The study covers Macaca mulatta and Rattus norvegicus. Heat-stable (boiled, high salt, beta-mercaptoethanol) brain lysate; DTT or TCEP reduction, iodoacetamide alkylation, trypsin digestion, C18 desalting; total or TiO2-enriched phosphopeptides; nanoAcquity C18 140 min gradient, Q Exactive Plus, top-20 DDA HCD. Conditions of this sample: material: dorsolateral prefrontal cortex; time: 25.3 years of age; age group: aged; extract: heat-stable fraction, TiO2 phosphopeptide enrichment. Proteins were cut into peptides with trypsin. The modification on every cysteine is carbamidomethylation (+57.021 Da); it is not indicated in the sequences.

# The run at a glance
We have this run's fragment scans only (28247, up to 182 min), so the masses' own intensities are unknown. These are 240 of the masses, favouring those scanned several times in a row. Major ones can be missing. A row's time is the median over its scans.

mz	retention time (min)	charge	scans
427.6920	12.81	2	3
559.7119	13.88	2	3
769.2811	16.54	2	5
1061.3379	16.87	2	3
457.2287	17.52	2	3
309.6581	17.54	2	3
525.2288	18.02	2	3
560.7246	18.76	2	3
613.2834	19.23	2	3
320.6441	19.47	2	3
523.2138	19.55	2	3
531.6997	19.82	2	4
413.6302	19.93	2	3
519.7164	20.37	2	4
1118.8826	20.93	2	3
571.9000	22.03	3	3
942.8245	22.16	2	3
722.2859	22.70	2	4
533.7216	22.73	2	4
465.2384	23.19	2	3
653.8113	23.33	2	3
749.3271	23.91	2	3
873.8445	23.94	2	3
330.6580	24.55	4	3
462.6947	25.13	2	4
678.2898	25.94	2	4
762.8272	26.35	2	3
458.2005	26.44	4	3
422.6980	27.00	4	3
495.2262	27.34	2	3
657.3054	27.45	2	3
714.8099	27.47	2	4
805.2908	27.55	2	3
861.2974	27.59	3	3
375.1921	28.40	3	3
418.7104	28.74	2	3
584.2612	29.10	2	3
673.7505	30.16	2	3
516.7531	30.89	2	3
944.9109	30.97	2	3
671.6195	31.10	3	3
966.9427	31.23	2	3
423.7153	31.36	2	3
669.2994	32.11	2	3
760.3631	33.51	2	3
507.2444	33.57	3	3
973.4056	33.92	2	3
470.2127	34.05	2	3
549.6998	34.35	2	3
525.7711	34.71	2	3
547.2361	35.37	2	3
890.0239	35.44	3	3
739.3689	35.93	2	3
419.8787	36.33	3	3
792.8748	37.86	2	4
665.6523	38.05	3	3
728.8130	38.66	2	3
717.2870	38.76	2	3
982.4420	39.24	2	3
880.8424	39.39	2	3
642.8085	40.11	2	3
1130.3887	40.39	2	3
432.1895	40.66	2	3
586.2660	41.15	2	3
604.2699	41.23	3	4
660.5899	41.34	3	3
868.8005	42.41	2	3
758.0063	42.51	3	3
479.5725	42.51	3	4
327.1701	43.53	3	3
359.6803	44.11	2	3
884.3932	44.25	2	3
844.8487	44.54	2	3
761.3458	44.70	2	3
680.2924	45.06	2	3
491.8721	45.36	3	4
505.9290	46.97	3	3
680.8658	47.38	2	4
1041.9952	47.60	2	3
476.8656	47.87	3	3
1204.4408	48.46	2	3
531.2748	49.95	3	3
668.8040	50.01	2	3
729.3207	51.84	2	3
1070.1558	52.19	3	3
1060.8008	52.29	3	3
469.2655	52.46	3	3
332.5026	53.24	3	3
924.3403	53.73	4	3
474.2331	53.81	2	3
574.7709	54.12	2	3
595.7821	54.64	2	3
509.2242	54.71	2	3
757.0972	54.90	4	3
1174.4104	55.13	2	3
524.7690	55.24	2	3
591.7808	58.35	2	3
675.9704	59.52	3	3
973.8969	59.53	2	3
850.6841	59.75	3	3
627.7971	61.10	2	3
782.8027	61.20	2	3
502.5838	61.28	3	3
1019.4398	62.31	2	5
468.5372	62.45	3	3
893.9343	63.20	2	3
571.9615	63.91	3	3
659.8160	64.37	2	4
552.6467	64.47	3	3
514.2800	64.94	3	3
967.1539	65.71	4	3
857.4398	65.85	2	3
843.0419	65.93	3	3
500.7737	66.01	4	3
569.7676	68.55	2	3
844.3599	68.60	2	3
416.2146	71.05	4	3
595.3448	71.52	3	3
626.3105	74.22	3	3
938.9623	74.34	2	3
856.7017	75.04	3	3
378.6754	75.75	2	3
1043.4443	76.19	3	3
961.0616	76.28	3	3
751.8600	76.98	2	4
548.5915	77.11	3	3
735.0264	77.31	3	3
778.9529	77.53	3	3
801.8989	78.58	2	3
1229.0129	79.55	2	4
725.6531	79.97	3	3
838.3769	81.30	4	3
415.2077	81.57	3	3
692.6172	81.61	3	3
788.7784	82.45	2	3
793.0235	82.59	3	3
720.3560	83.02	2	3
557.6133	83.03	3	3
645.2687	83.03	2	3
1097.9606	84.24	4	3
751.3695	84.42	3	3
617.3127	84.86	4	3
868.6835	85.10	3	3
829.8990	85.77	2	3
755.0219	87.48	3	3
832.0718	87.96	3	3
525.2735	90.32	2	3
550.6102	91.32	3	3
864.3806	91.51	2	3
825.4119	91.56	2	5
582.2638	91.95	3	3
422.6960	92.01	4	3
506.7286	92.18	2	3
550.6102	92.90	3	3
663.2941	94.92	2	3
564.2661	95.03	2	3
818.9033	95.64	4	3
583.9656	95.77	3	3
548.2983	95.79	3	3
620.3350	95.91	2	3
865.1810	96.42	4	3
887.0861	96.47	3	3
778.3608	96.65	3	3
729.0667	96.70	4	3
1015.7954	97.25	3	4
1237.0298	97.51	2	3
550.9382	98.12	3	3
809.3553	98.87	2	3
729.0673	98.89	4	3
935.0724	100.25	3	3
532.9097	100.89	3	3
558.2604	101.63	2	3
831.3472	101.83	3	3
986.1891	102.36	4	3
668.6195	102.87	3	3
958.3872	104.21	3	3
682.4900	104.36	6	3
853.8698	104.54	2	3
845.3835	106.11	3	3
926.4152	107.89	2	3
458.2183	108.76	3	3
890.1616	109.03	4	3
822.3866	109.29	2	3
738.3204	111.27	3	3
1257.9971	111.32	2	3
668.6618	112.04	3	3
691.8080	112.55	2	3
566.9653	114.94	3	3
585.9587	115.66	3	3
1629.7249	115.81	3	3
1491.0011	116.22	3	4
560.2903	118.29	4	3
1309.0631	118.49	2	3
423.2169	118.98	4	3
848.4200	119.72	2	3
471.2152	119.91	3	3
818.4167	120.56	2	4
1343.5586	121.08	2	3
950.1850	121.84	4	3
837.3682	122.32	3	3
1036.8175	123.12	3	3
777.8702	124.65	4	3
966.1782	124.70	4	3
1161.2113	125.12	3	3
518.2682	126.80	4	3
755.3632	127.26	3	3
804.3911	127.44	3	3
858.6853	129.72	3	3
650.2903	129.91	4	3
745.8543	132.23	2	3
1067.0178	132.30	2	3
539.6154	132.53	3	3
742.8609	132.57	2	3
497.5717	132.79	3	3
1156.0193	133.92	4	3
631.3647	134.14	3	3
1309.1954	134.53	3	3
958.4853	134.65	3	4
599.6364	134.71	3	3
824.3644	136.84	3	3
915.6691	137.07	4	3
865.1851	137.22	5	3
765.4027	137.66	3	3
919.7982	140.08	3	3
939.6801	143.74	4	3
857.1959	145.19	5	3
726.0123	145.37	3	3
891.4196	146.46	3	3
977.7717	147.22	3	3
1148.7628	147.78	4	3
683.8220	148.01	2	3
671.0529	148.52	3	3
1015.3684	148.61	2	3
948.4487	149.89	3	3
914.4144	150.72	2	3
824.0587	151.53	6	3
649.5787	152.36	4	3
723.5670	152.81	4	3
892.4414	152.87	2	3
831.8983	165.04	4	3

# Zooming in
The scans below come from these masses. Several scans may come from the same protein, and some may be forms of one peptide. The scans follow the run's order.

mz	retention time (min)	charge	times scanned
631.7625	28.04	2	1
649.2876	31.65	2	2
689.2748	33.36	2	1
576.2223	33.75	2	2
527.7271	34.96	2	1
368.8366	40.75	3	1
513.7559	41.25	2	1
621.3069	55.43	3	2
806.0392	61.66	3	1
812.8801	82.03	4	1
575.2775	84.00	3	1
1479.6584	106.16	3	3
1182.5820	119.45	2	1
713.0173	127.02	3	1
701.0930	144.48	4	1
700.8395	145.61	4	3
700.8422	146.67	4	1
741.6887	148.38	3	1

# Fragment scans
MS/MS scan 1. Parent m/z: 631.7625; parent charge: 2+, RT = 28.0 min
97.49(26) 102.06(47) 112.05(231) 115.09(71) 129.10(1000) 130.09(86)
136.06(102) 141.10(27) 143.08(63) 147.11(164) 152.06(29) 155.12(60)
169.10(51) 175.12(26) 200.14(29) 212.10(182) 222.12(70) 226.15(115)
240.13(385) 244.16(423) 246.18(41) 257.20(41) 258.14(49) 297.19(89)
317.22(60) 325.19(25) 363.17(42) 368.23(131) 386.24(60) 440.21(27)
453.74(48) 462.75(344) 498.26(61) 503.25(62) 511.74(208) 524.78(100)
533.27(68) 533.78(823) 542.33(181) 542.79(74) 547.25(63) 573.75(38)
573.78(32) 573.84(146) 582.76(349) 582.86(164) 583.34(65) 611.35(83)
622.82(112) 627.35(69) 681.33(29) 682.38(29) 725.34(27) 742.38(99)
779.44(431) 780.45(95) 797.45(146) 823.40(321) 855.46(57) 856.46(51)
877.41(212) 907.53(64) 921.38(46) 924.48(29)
Matched peaks:
129.10,y1-H2O
244.16,y2
511.74,y9-H3PO4^2+
212.10,b3-H3PO4
147.11,y1
226.15,y2-H2O
742.38,y7-H3PO4
130.09,y1-NH3
115.09,a2
627.35,y6-H3PO4
547.25,y10-H3PO4^2+
143.08,b2
855.46,y8-H3PO4
921.38,b9-H3PO4
363.17,y6^2+
440.21,b5-H3PO4
325.19,b4-H3PO4
Top candidate: AAS[+79.9663]LDTRGS[+79.9663]PK
Reliability: 70%
Lower-ranked matches: AAS[+79.9663]LDT[+79.9663]RGSPK (confidence 30%)
The site of the modification is ambiguous.

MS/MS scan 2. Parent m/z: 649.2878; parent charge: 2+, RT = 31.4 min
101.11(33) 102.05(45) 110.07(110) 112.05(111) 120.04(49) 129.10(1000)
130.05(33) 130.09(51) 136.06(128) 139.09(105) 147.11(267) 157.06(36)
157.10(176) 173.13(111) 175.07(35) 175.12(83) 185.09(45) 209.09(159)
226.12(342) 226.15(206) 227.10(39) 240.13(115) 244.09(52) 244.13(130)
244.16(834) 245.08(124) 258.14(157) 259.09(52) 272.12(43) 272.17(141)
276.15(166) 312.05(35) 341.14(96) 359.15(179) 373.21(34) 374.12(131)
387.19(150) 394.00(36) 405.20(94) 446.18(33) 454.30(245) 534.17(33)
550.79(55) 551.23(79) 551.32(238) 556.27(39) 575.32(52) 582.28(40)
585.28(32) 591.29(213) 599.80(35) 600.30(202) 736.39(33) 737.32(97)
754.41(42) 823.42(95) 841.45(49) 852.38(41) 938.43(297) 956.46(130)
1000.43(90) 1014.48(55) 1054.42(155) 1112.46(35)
Matched peaks:
129.10,y1-H2O
244.16,y2
226.12,b2-H2O
147.11,y1
454.30,y4
226.15,y2-H2O
600.30,prec-H3PO4^2+
359.15,b3
244.13,b2
341.14,b3-H2O
130.09,y1-NH3
841.45,y9-H3PO4
754.41,y8-H3PO4
852.38,y8
227.10,b2-NH3
101.11,immonium K
446.18,b4
Top candidate: DKDSGSSS[+79.9663]PLPK
Reliability: 65%
Lower-ranked matches: DKDSGS[+79.9663]SSPLPK (confidence 20%); DKDSGSS[+79.9663]SPLPK (confidence 15%)
The site of the modification is ambiguous.

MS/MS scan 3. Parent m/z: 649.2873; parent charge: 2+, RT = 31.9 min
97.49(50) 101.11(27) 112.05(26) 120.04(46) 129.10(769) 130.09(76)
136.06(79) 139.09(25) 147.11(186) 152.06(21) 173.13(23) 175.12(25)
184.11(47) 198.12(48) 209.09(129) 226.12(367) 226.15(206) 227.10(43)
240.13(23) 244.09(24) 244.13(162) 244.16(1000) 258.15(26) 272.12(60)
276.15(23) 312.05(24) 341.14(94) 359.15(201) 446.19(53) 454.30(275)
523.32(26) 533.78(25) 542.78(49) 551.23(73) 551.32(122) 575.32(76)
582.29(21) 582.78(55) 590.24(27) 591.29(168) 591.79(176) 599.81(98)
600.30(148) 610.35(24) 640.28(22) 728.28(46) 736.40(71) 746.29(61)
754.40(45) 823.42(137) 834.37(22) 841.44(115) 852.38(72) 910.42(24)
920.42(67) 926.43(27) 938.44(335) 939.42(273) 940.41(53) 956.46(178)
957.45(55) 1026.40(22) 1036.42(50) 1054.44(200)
Matched peaks:
244.16,y2
129.10,y1-H2O
226.12,b2-H2O
454.30,y4
939.42,y9
226.15,y2-H2O
359.15,b3
1054.44,y10
147.11,y1
956.46,y10-H3PO4
244.13,b2
600.30,prec-H3PO4^2+
841.44,y9-H3PO4
341.14,b3-H2O
130.09,y1-NH3
852.38,y8
746.29,b8-H3PO4
446.19,b4
542.78,y11-H3PO4^2+
754.40,y8-H3PO4
227.10,b2-NH3
101.11,immonium K
590.24,b6
523.32,y5-H3PO4
610.35,y6-H3PO4
834.37,y8-H2O
640.28,prec-H2O^2+
Top candidate: DKDSGSSS[+79.9663]PLPK
Reliability: 85%
Lower-ranked matches: DKDSGSS[+79.9663]SPLPK (confidence 15%)
The site of the modification is ambiguous.

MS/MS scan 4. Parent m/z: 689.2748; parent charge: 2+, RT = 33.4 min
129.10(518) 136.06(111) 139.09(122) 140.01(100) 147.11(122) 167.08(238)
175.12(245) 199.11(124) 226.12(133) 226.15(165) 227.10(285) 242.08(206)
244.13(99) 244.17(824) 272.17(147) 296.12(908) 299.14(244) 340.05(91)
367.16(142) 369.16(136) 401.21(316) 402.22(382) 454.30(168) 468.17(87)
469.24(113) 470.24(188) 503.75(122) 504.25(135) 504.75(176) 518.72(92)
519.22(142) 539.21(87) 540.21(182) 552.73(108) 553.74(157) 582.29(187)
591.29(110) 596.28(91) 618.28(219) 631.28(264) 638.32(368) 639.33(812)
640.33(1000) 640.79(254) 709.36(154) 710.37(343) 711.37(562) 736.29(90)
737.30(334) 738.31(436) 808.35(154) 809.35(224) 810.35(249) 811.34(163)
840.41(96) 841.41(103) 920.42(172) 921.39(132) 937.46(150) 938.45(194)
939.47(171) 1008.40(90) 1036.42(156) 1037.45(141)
Matched peaks:
244.17,y2
129.10,y1-H2O
227.10,b2-NH3
454.30,y4
226.15,y2-H2O
1036.42,y10-H3PO4
226.12,b2-H2O
921.39,y9-H3PO4
147.11,y1
244.13,b2
518.72,y10-H3PO4^2+
Top candidate: DKDS[+79.9663]GSSS[+79.9663]PLPK
Reliability: 35%
Lower-ranked matches: DKDS[+79.9663]GS[+79.9663]SSPLPK (confidence 15%); DKDS[+79.9663]GSS[+79.9663]SPLPK (confidence 15%); DKDSGSS[+79.9663]S[+79.9663]PLPK (confidence 10%)
The site of the modification is ambiguous.

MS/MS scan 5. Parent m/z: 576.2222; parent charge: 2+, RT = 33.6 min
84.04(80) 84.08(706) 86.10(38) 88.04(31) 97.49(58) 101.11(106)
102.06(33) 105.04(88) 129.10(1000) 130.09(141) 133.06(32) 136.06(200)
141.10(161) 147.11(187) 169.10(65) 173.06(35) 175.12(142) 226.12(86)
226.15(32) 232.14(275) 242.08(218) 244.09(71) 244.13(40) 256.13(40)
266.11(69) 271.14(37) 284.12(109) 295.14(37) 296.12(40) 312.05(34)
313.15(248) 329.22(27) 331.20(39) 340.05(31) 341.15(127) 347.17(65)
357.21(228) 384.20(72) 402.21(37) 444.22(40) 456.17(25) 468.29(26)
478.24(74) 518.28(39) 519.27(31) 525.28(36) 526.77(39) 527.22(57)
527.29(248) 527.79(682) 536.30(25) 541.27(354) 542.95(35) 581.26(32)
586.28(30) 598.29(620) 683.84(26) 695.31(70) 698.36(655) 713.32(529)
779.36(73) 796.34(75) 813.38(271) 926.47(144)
Matched peaks:
598.29,y6
713.32,y7
541.27,y5
232.14,y2
242.08,b3-H3PO4
175.12,y1
341.15,b4-H3PO4
695.31,y7-H2O
347.17,y3
444.22,y4
271.14,y5^2+
173.06,b2
88.04,immonium D
340.05,b3
456.17,b5-H3PO4
Top candidate: GDS[+79.9663]VDGPPDGR
Reliability: 99%
Lower-ranked matches: nothing close

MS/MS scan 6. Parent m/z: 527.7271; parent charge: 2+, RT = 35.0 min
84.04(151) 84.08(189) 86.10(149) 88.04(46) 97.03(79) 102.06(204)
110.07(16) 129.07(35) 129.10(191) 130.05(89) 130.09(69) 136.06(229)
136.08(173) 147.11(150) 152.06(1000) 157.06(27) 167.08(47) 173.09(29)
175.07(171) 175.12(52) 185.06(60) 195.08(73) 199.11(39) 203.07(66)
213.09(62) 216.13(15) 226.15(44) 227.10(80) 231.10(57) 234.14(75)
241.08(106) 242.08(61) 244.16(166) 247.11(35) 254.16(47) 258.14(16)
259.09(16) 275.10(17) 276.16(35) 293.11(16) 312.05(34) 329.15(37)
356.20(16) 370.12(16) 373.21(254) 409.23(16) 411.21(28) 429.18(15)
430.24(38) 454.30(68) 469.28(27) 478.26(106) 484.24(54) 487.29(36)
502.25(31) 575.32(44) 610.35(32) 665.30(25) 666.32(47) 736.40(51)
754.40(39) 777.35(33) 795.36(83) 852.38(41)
Compared with scan 3, this peptide measures about 243.12 Da lighter. The peaks in common include scan 3's y1, y2, y4 and y8. Shifted by that mass: that scan's b4 to 203.07 (b2 here).
Matched peaks:
129.10,y1-H2O
84.08,immonium K-NH3
175.07,a2
244.16,y2
147.11,y1
86.10,immonium L/I
795.36,y7
130.09,y1-NH3
454.30,y4
203.07,b2
242.08,b3-H2O
185.06,b2-H2O
88.04,a1
226.15,y2-H2O
852.38,y8
777.35,y7-H2O
610.35,y6-H3PO4
Top candidate: DSGSSS[+79.9663]PLPK
Reliability: 70%
Lower-ranked matches: DSGSS[+79.9663]SPLPK (confidence 20%); DSGS[+79.9663]SSPLPK (confidence 10%)
The site of the modification is ambiguous.

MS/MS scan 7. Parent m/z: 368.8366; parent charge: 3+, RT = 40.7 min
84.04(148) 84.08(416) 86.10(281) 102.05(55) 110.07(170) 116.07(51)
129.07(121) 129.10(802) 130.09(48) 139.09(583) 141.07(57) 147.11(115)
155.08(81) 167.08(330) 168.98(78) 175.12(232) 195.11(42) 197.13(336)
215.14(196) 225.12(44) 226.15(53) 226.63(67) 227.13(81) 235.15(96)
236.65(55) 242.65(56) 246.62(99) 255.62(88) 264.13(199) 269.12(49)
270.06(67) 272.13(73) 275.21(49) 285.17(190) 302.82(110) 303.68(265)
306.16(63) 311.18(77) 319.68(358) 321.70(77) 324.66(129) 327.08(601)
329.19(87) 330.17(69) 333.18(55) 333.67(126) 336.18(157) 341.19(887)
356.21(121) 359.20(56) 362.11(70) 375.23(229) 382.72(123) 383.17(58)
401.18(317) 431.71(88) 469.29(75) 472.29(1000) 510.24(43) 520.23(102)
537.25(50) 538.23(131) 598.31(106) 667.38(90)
Matched peaks: nothing assigned
Top candidate: no reliable match

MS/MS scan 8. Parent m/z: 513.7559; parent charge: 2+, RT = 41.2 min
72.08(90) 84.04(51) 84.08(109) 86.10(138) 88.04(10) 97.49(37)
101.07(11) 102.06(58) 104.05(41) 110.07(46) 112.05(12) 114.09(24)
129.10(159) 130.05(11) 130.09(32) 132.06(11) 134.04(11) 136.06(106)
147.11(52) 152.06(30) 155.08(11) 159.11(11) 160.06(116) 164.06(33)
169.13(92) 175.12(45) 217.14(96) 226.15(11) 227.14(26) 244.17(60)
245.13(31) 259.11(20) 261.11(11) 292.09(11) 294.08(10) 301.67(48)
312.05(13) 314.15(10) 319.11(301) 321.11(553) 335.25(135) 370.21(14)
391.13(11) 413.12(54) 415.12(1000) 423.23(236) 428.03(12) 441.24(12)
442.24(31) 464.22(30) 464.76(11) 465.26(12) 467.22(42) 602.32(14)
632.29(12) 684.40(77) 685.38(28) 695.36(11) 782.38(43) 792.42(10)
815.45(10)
Matched peaks:
129.10,y1-H2O
86.10,immonium L/I
84.08,immonium K-NH3
217.14,a2
72.08,immonium V
684.40,y7-H3PO4
244.17,y2
147.11,y1
782.38,y7
104.05,immonium M
130.09,y1-NH3
245.13,b2
685.38,b7-H3PO4
227.14,y2-NH3
370.21,y4-H3PO4
465.26,prec-H3PO4^2+ isotope
695.36,y6
464.76,prec-H3PO4^2+
226.15,y2-H2O
314.15,b3-H2O
815.45,y8-H3PO4
Top candidate: LMSVKGS[+79.9663]PK
Reliability: 90%
Lower-ranked matches: LMS[+79.9663]VKGSPK (confidence 5%)
The site of the modification is ambiguous.

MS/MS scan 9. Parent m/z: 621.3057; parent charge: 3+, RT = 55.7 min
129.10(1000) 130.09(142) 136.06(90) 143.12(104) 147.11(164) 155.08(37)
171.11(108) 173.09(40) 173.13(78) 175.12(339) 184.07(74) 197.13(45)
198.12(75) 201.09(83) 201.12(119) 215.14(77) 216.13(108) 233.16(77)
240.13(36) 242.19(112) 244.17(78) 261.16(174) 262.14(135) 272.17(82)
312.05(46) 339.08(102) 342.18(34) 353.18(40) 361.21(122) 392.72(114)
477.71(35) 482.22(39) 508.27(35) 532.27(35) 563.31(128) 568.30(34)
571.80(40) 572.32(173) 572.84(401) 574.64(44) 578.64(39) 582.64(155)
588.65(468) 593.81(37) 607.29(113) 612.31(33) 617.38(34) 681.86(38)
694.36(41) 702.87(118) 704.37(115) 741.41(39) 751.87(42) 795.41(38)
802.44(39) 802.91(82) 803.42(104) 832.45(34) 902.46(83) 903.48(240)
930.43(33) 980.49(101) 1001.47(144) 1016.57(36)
Matched peaks: nothing assigned
Top candidate: no peptide assigned

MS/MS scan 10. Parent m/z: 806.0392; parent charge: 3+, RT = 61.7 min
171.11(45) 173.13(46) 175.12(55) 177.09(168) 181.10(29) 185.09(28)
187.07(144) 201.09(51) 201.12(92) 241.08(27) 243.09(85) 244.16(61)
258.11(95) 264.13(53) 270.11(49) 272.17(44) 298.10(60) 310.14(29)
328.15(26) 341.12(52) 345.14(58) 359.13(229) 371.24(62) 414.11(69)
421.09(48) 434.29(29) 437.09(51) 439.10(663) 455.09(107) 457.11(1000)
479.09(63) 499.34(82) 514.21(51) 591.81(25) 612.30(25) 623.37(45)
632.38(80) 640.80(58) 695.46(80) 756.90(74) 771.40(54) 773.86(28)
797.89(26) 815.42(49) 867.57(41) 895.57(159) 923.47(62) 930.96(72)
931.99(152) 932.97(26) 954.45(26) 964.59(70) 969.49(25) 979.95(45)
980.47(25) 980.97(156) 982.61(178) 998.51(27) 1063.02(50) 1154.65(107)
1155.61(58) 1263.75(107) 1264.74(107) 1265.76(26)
Matched peaks:
982.61,b9
177.09,y2
895.57,b8
1263.75,b12-H3PO4
499.34,b4
632.38,b12-H3PO4^2+
695.46,b6
964.59,b9-H2O
371.24,b3
345.14,y4-H2O
771.40,b14-H2O^2+
954.45,b17-NH3^2+
Top candidate: ITRKPVTVSPTT[+79.9663]PTS[+79.9663]PTEGEAS
Reliability: 40%
Lower-ranked matches: ITRKPVTVSPTT[+79.9663]PT[+79.9663]SPTEGEAS (confidence 20%); ITRKPVTVSPT[+79.9663]TPTS[+79.9663]PTEGEAS (confidence 10%); ITRKPVTVSPT[+79.9663]TPT[+79.9663]SPTEGEAS (confidence 5%)
The site of the modification is ambiguous.

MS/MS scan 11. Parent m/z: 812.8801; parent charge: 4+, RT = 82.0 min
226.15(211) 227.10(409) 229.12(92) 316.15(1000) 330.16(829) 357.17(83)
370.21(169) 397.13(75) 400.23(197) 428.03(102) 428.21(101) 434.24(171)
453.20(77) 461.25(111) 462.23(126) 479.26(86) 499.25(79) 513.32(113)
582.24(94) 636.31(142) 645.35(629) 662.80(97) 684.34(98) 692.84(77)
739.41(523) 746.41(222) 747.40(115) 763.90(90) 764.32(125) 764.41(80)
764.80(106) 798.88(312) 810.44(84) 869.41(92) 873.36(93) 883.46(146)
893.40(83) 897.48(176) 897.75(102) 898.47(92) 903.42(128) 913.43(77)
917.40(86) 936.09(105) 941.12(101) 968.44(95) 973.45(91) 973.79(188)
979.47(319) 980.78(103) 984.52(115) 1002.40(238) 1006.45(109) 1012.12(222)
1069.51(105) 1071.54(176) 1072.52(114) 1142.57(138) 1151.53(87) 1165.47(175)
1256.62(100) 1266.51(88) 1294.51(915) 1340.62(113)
Matched peaks:
330.16,b3
645.35,y6
798.88,y15^2+
1012.12,y29^3+
746.41,y7
973.79,y28^3+
1071.54,y10
883.46,y8
1142.57,y11
462.23,y13^3+
984.52,y9
1069.51,y21-H3PO4^2+
936.09,y27^3+
1256.62,y12
684.34,y13-NH3^2+
873.36,y16-H2O^2+
973.45,y18-NH3^2+
893.40,y25^3+
357.17,internal DLGA
499.25,internal PQSSV
692.84,y13^2+
Top candidate: TIDLGAAAHYTGDKAS[+79.9663]PDQNASTHTPQSSVK
Reliability: 65%
Lower-ranked matches: TIDLGAAAHYT[+79.9663]GDKASPDQNASTHTPQSSVK (confidence 15%); TIDLGAAAHY[+79.9663]TGDKASPDQNASTHTPQSSVK (confidence 10%)
The site of the modification is ambiguous.

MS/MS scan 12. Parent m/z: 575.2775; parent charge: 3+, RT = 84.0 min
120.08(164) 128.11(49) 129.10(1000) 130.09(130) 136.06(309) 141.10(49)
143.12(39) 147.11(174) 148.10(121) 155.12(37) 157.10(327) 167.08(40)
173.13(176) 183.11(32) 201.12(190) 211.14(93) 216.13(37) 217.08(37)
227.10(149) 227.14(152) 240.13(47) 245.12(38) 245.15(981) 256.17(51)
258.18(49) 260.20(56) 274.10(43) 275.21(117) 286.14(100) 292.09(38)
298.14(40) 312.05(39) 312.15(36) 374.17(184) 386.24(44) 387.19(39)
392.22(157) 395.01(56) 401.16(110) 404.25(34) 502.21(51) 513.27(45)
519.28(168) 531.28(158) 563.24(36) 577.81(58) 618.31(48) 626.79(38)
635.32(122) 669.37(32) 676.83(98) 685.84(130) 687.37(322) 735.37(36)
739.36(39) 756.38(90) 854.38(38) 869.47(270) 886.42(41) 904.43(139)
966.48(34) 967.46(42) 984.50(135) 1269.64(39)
Matched peaks: nothing assigned
Top candidate: none found

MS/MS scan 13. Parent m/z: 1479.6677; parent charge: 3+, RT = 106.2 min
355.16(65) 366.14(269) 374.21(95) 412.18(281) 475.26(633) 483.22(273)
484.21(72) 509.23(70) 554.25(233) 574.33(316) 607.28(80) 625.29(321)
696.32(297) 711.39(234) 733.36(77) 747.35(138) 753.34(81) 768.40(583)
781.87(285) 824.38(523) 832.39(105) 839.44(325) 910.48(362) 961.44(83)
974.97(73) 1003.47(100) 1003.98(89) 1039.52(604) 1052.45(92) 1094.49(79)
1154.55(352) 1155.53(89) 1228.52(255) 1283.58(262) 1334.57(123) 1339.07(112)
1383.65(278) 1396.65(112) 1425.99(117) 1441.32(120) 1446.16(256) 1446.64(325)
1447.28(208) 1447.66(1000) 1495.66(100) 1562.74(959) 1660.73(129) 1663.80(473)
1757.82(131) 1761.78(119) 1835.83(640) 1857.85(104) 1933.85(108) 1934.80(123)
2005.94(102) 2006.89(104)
Matched peaks: nothing assigned
Top candidate: unidentified

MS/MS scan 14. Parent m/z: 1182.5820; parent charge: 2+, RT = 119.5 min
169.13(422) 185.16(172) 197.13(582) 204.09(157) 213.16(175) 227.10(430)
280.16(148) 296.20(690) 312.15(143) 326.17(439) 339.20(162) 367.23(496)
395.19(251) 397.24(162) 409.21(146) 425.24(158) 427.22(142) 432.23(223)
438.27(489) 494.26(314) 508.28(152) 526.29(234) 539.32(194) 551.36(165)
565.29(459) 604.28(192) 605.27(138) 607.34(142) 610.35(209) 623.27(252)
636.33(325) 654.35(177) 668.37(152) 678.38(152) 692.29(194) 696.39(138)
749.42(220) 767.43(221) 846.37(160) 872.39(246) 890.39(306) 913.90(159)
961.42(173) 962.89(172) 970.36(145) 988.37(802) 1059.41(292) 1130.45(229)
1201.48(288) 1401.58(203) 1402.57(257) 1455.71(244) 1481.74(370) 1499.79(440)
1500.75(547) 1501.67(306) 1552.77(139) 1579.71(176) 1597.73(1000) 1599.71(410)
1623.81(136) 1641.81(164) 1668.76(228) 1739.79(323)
Matched peaks:
1597.73,y16
988.37,y9
296.20,internal PVV
367.23,internal PVVA
438.27,internal PVVAA
326.17,internal EPV
1739.79,y18
890.39,y9-H3PO4
1059.41,y10
1201.48,y12
623.27,y6
526.29,b5
1130.45,y11
1668.76,y17
767.43,b8
749.42,b8-H2O
539.32,internal PSLVAA
692.29,y7-H3PO4
1579.71,y16-H2O
961.42,y10-H3PO4
1641.81,y18-H3PO4
397.24,internal PSLV
339.20,internal VAAP
425.24,internal EPVV
678.38,b7-H2O
508.28,b5-H2O
409.21,b4-H2O
970.36,y9-H2O
312.15,b3-H2O
427.22,b4
607.34,b6-H2O
696.39,b7
605.27,y6-H2O
Top candidate: LSEPVVAAPSLVAAAPTS[+79.9663]PDHSPA
Reliability: 80%
Lower-ranked matches: LSEPVVAAPSLVAAAPTSPDHS[+79.9663]PA (confidence 10%)
The site of the modification is ambiguous.

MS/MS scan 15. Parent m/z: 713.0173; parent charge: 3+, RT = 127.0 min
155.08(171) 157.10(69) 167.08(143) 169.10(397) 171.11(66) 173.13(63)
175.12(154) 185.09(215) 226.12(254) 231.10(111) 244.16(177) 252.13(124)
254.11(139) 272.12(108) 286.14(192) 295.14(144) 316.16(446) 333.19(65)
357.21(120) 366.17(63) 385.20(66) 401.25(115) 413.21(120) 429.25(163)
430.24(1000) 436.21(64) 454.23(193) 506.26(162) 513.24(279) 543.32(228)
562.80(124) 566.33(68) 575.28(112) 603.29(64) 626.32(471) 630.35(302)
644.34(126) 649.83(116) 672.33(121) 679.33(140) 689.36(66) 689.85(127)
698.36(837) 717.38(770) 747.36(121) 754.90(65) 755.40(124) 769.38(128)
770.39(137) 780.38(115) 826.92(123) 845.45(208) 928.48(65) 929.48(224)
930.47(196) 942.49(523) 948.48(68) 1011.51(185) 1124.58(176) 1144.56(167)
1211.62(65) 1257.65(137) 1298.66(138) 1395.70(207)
Matched peaks:
430.24,y4
698.36,y14-H3PO4^2+
717.38,y7
942.49,y9
626.32,b7-H2O
316.16,y3-NH3
169.10,internal PA
630.35,y6
513.24,b6-H2O
226.12,internal PQ
543.32,y5
185.09,internal PS
845.45,y8
1395.70,y14-H3PO4
1011.51,y10-H3PO4
1124.58,y11-H3PO4
429.25,internal PAFL
506.26,y10-H3PO4^2+
175.12,y1
295.14,b4-H2O
167.08,internal PS-H2O
254.11,internal PSS-H2O
1298.66,y13-H3PO4
644.34,b7
562.80,y11-H3PO4^2+
747.36,y14^2+
413.21,y4-NH3
649.83,y13-H3PO4^2+
272.12,internal PSS
157.10,internal PS-CO
754.90,y15-H3PO4^2+
333.19,y3
1211.62,y12-H3PO4
603.29,y11-NH3^2+
366.17,b5-H2O
Top candidate: GGTPAFLPSSLS[+79.9663]PQSSLPASR
Reliability: 99%
Lower-ranked matches: nothing close

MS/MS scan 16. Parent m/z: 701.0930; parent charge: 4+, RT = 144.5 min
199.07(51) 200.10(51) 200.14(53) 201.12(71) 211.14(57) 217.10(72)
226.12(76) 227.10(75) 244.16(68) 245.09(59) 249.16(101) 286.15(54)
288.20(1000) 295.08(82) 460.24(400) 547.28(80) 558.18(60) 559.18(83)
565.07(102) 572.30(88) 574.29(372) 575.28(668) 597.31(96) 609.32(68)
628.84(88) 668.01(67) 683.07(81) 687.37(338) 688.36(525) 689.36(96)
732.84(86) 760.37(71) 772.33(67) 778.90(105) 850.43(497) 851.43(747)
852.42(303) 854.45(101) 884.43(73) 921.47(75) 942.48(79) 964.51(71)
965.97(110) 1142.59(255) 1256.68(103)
Matched peaks:
288.20,y2
851.43,y7 isotope
850.43,y7
460.24,y4
574.29,y5
687.37,y6
609.32,y11-H2O^2+
286.15,b2
Top candidate: ERPGRYPS[+79.9663]EDKGLANSLYLNGDLR isolated at M+1
Reliability: 35%
Lower-ranked matches: ERPGRYPSEDKGLANS[+79.9663]LYLNGDLR isolated at M+1 (confidence 25%); ERPGRY[+79.9663]PSEDKGLANSLYLNGDLR isolated at M+1 (confidence 15%); ERPGRYPSEDKGLANS[+79.9663]LYLN[+0.9840]GDLR (confidence 10%)

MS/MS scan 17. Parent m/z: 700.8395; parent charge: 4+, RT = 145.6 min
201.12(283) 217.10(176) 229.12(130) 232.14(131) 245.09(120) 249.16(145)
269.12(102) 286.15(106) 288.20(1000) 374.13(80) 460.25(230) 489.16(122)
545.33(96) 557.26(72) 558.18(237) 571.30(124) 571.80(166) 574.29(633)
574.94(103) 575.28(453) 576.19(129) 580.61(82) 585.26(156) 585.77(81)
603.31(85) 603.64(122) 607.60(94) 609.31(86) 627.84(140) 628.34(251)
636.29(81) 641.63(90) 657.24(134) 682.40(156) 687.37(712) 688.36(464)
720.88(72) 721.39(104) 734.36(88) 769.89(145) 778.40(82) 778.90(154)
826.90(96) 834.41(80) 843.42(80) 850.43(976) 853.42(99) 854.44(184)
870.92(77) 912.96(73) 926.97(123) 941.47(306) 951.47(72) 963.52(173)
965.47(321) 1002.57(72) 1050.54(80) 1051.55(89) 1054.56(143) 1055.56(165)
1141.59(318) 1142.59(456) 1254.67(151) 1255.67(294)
Matched peaks:
288.20,y2
850.43,y7
687.37,y6
574.29,y5
460.25,y4
963.52,y8
585.26,b10-H3PO4^2+
769.89,b14-H3PO4^2+
926.97,b17-H3PO4^2+
286.15,b2
269.12,b2-NH3
826.90,b15-H3PO4^2+
1051.55,y9 isotope
734.36,b13-H3PO4^2+
609.31,y11-H2O^2+
1050.54,y9
557.26,y5-NH3
Top candidate: ERPGRYPS[+79.9663]EDKGLANSLYLNGDLR
Reliability: 90%
Lower-ranked matches: nothing close

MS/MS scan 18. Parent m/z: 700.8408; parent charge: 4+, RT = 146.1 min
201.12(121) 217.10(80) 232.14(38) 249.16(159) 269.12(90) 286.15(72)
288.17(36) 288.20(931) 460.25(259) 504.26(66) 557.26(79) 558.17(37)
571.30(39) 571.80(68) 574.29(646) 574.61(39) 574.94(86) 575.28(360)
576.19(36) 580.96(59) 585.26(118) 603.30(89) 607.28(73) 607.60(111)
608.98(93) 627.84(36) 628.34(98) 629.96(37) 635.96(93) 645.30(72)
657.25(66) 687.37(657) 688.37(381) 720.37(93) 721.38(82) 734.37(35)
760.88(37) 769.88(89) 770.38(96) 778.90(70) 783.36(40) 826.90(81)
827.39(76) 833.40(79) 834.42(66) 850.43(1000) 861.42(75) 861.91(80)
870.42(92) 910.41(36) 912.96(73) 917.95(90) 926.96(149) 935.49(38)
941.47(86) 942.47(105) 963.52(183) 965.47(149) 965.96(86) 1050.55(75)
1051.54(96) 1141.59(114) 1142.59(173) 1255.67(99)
Same precursor as scan 17. Shared peaks include scan 17's b2, y2, y4, y5, y6, y7, y8 and y9.
Matched peaks:
850.43,y7
288.20,y2
687.37,y6
574.29,y5
460.25,y4
963.52,y8
926.96,b17-H3PO4^2+
201.12,internal SL
585.26,b10-H3PO4^2+
770.38,b14-H3PO4^2+ isotope
1051.54,y9 isotope
870.42,b16-H3PO4^2+
269.12,b2-NH3
769.88,b14-H3PO4^2+
826.90,b15-H3PO4^2+
557.26,y5-NH3
833.40,y7-NH3
1050.55,y9
286.15,b2
571.30,internal PGRYP
734.37,b13-H3PO4^2+
Top candidate: ERPGRYPS[+79.9663]EDKGLANSLYLNGDLR
Reliability: 90%
Lower-ranked matches: nothing close

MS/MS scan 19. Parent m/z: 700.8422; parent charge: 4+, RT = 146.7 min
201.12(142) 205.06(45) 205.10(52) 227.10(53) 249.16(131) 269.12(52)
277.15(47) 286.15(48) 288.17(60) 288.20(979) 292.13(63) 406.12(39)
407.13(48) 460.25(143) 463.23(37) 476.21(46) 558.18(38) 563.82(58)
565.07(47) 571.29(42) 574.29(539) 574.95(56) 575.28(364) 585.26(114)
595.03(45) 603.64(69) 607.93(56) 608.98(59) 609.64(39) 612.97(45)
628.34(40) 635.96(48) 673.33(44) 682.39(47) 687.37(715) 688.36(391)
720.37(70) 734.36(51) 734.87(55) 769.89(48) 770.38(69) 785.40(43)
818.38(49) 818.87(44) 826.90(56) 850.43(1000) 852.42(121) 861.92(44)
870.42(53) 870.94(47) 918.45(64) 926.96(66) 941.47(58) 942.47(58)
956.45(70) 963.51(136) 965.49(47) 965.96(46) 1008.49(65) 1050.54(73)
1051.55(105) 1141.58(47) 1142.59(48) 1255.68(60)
Same precursor as scan 18. Shared peaks include that scan's b2, y2, y4, y5, y6 and y7.
Matched peaks:
850.43,y7
288.20,y2
687.37,y6
574.29,y5
460.25,y4
201.12,internal SL
249.16,internal LY-CO
585.26,b10-H3PO4^2+
770.38,b14-H3PO4^2+ isotope
926.96,b17-H3PO4^2+
1008.49,b18-H3PO4^2+
826.90,b15-H3PO4^2+
734.87,b13-H3PO4^2+ isotope
870.42,b16-H3PO4^2+
269.12,b2-NH3
734.36,b13-H3PO4^2+
769.89,b14-H3PO4^2+
286.15,b2
277.15,internal LY
818.87,b14^2+
571.29,internal PGRYP
463.23,b8-H3PO4^2+
Top candidate: ERPGRYPS[+79.9663]EDKGLANSLYLNGDLR
Reliability: 99%
Lower-ranked matches: nothing close

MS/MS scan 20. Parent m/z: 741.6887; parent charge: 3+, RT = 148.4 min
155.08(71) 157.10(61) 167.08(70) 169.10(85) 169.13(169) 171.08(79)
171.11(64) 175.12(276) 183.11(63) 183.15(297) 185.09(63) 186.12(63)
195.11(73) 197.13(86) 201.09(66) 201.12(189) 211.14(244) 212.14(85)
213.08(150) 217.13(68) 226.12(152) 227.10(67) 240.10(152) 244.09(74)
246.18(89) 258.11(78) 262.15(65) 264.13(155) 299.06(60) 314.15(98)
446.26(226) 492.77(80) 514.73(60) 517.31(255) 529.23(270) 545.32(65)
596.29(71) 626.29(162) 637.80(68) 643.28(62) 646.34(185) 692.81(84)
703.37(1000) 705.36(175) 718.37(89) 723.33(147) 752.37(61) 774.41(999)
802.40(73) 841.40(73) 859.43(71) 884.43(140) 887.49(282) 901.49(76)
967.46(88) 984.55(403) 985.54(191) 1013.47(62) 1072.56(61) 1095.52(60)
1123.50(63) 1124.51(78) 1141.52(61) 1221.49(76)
Matched peaks:
703.37,y7
774.41,y8
984.55,y10
183.15,internal PL-CO
887.49,y9
175.12,y1
517.31,y5
211.14,internal PL
201.12,internal IS
646.34,y6
626.29,b7-H3PO4
240.10,internal AGE-H2O
723.33,b8-H3PO4
967.46,b10-H3PO4
492.77,y10^2+
258.11,internal AGE
1221.49,b12-H2O
195.11,internal PP
167.08,internal SP-H2O
201.09,internal EA
262.15,y2
183.11,internal IS-H2O
185.09,internal SP
157.10,internal SP-CO
1141.52,b12-H3PO4
Top candidate: AGSPFS[+79.9663]PPPFSSPLAGEAAISR
Reliability: 65%
Lower-ranked matches: AGS[+79.9663]PFSPPPFSSPLAGEAAISR (confidence 30%)
The site of the modification is ambiguous.

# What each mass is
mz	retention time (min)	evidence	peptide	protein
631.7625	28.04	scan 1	AAS[+79.9663]LDTRGS[+79.9663]PK (site uncertain)	CBARP
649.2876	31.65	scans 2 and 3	DKDSGSSS[+79.9663]PLPK (site uncertain)	GLCCI1
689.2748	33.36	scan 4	DKDS[+79.9663]GSSS[+79.9663]PLPK (only a guess)	GLCCI1, if the peptide is right
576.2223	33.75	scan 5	GDS[+79.9663]VDGPPDGR	CBARP
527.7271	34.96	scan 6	DSGSSS[+79.9663]PLPK (site uncertain)	GLCCI1
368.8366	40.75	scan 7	unlabelled	-
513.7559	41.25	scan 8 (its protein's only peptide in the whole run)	LMSVKGS[+79.9663]PK (site uncertain)	SPEN (rests on one peptide)
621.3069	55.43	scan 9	unlabelled	-
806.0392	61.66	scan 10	ITRKPVTVSPTT[+79.9663]PTS[+79.9663]PTEGEAS (only a guess)	DYNC1LI1, if the peptide is right
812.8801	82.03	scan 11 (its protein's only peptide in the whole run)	TIDLGAAAHYTGDKAS[+79.9663]PDQNASTHTPQSSVK (site uncertain)	ENTH domain-containing protein (A0A8J8XQ52) (rests on one peptide)
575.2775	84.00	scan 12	unlabelled	-
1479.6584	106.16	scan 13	unlabelled	-
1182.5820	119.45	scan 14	LSEPVVAAPSLVAAAPTS[+79.9663]PDHSPA (site uncertain)	CBARP
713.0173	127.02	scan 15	GGTPAFLPSSLS[+79.9663]PQSSLPASR	PDLIM2
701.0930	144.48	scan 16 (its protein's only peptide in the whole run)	ERPGRYPS[+79.9663]EDKGLANSLYLNGDLR isolated at M+1 (modification uncertain)	LZTS3 (rests on one peptide)
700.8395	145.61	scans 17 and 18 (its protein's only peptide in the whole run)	ERPGRYPS[+79.9663]EDKGLANSLYLNGDLR	LZTS3 (rests on one peptide)
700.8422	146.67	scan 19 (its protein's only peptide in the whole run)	ERPGRYPS[+79.9663]EDKGLANSLYLNGDLR	LZTS3 (rests on one peptide)
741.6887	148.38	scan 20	AGSPFS[+79.9663]PPPFSSPLAGEAAISR (site uncertain)	PDLIM2

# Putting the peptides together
- Scans 1, 5 and 14: 3 peptides of CACN subunit beta associated regulatory protein (CBARP, A0A1D5QX20). These scans cover residues 370-380, 666-676 and 729-752 of its 752 residues.
- Scans 2, 3 and 6: 2 peptides of Glucocorticoid induced 1 (GLCCI1, A0A5F7ZX88). These scans cover residues 388-399 of its 544 residues. Scan 4 may belong here too.
- Scans 15 and 20: 2 peptides of PDZ and LIM domain protein 2 (PDLIM2, F7A2X3). These scans cover residues 382-403 and 505-525 of its 602 residues.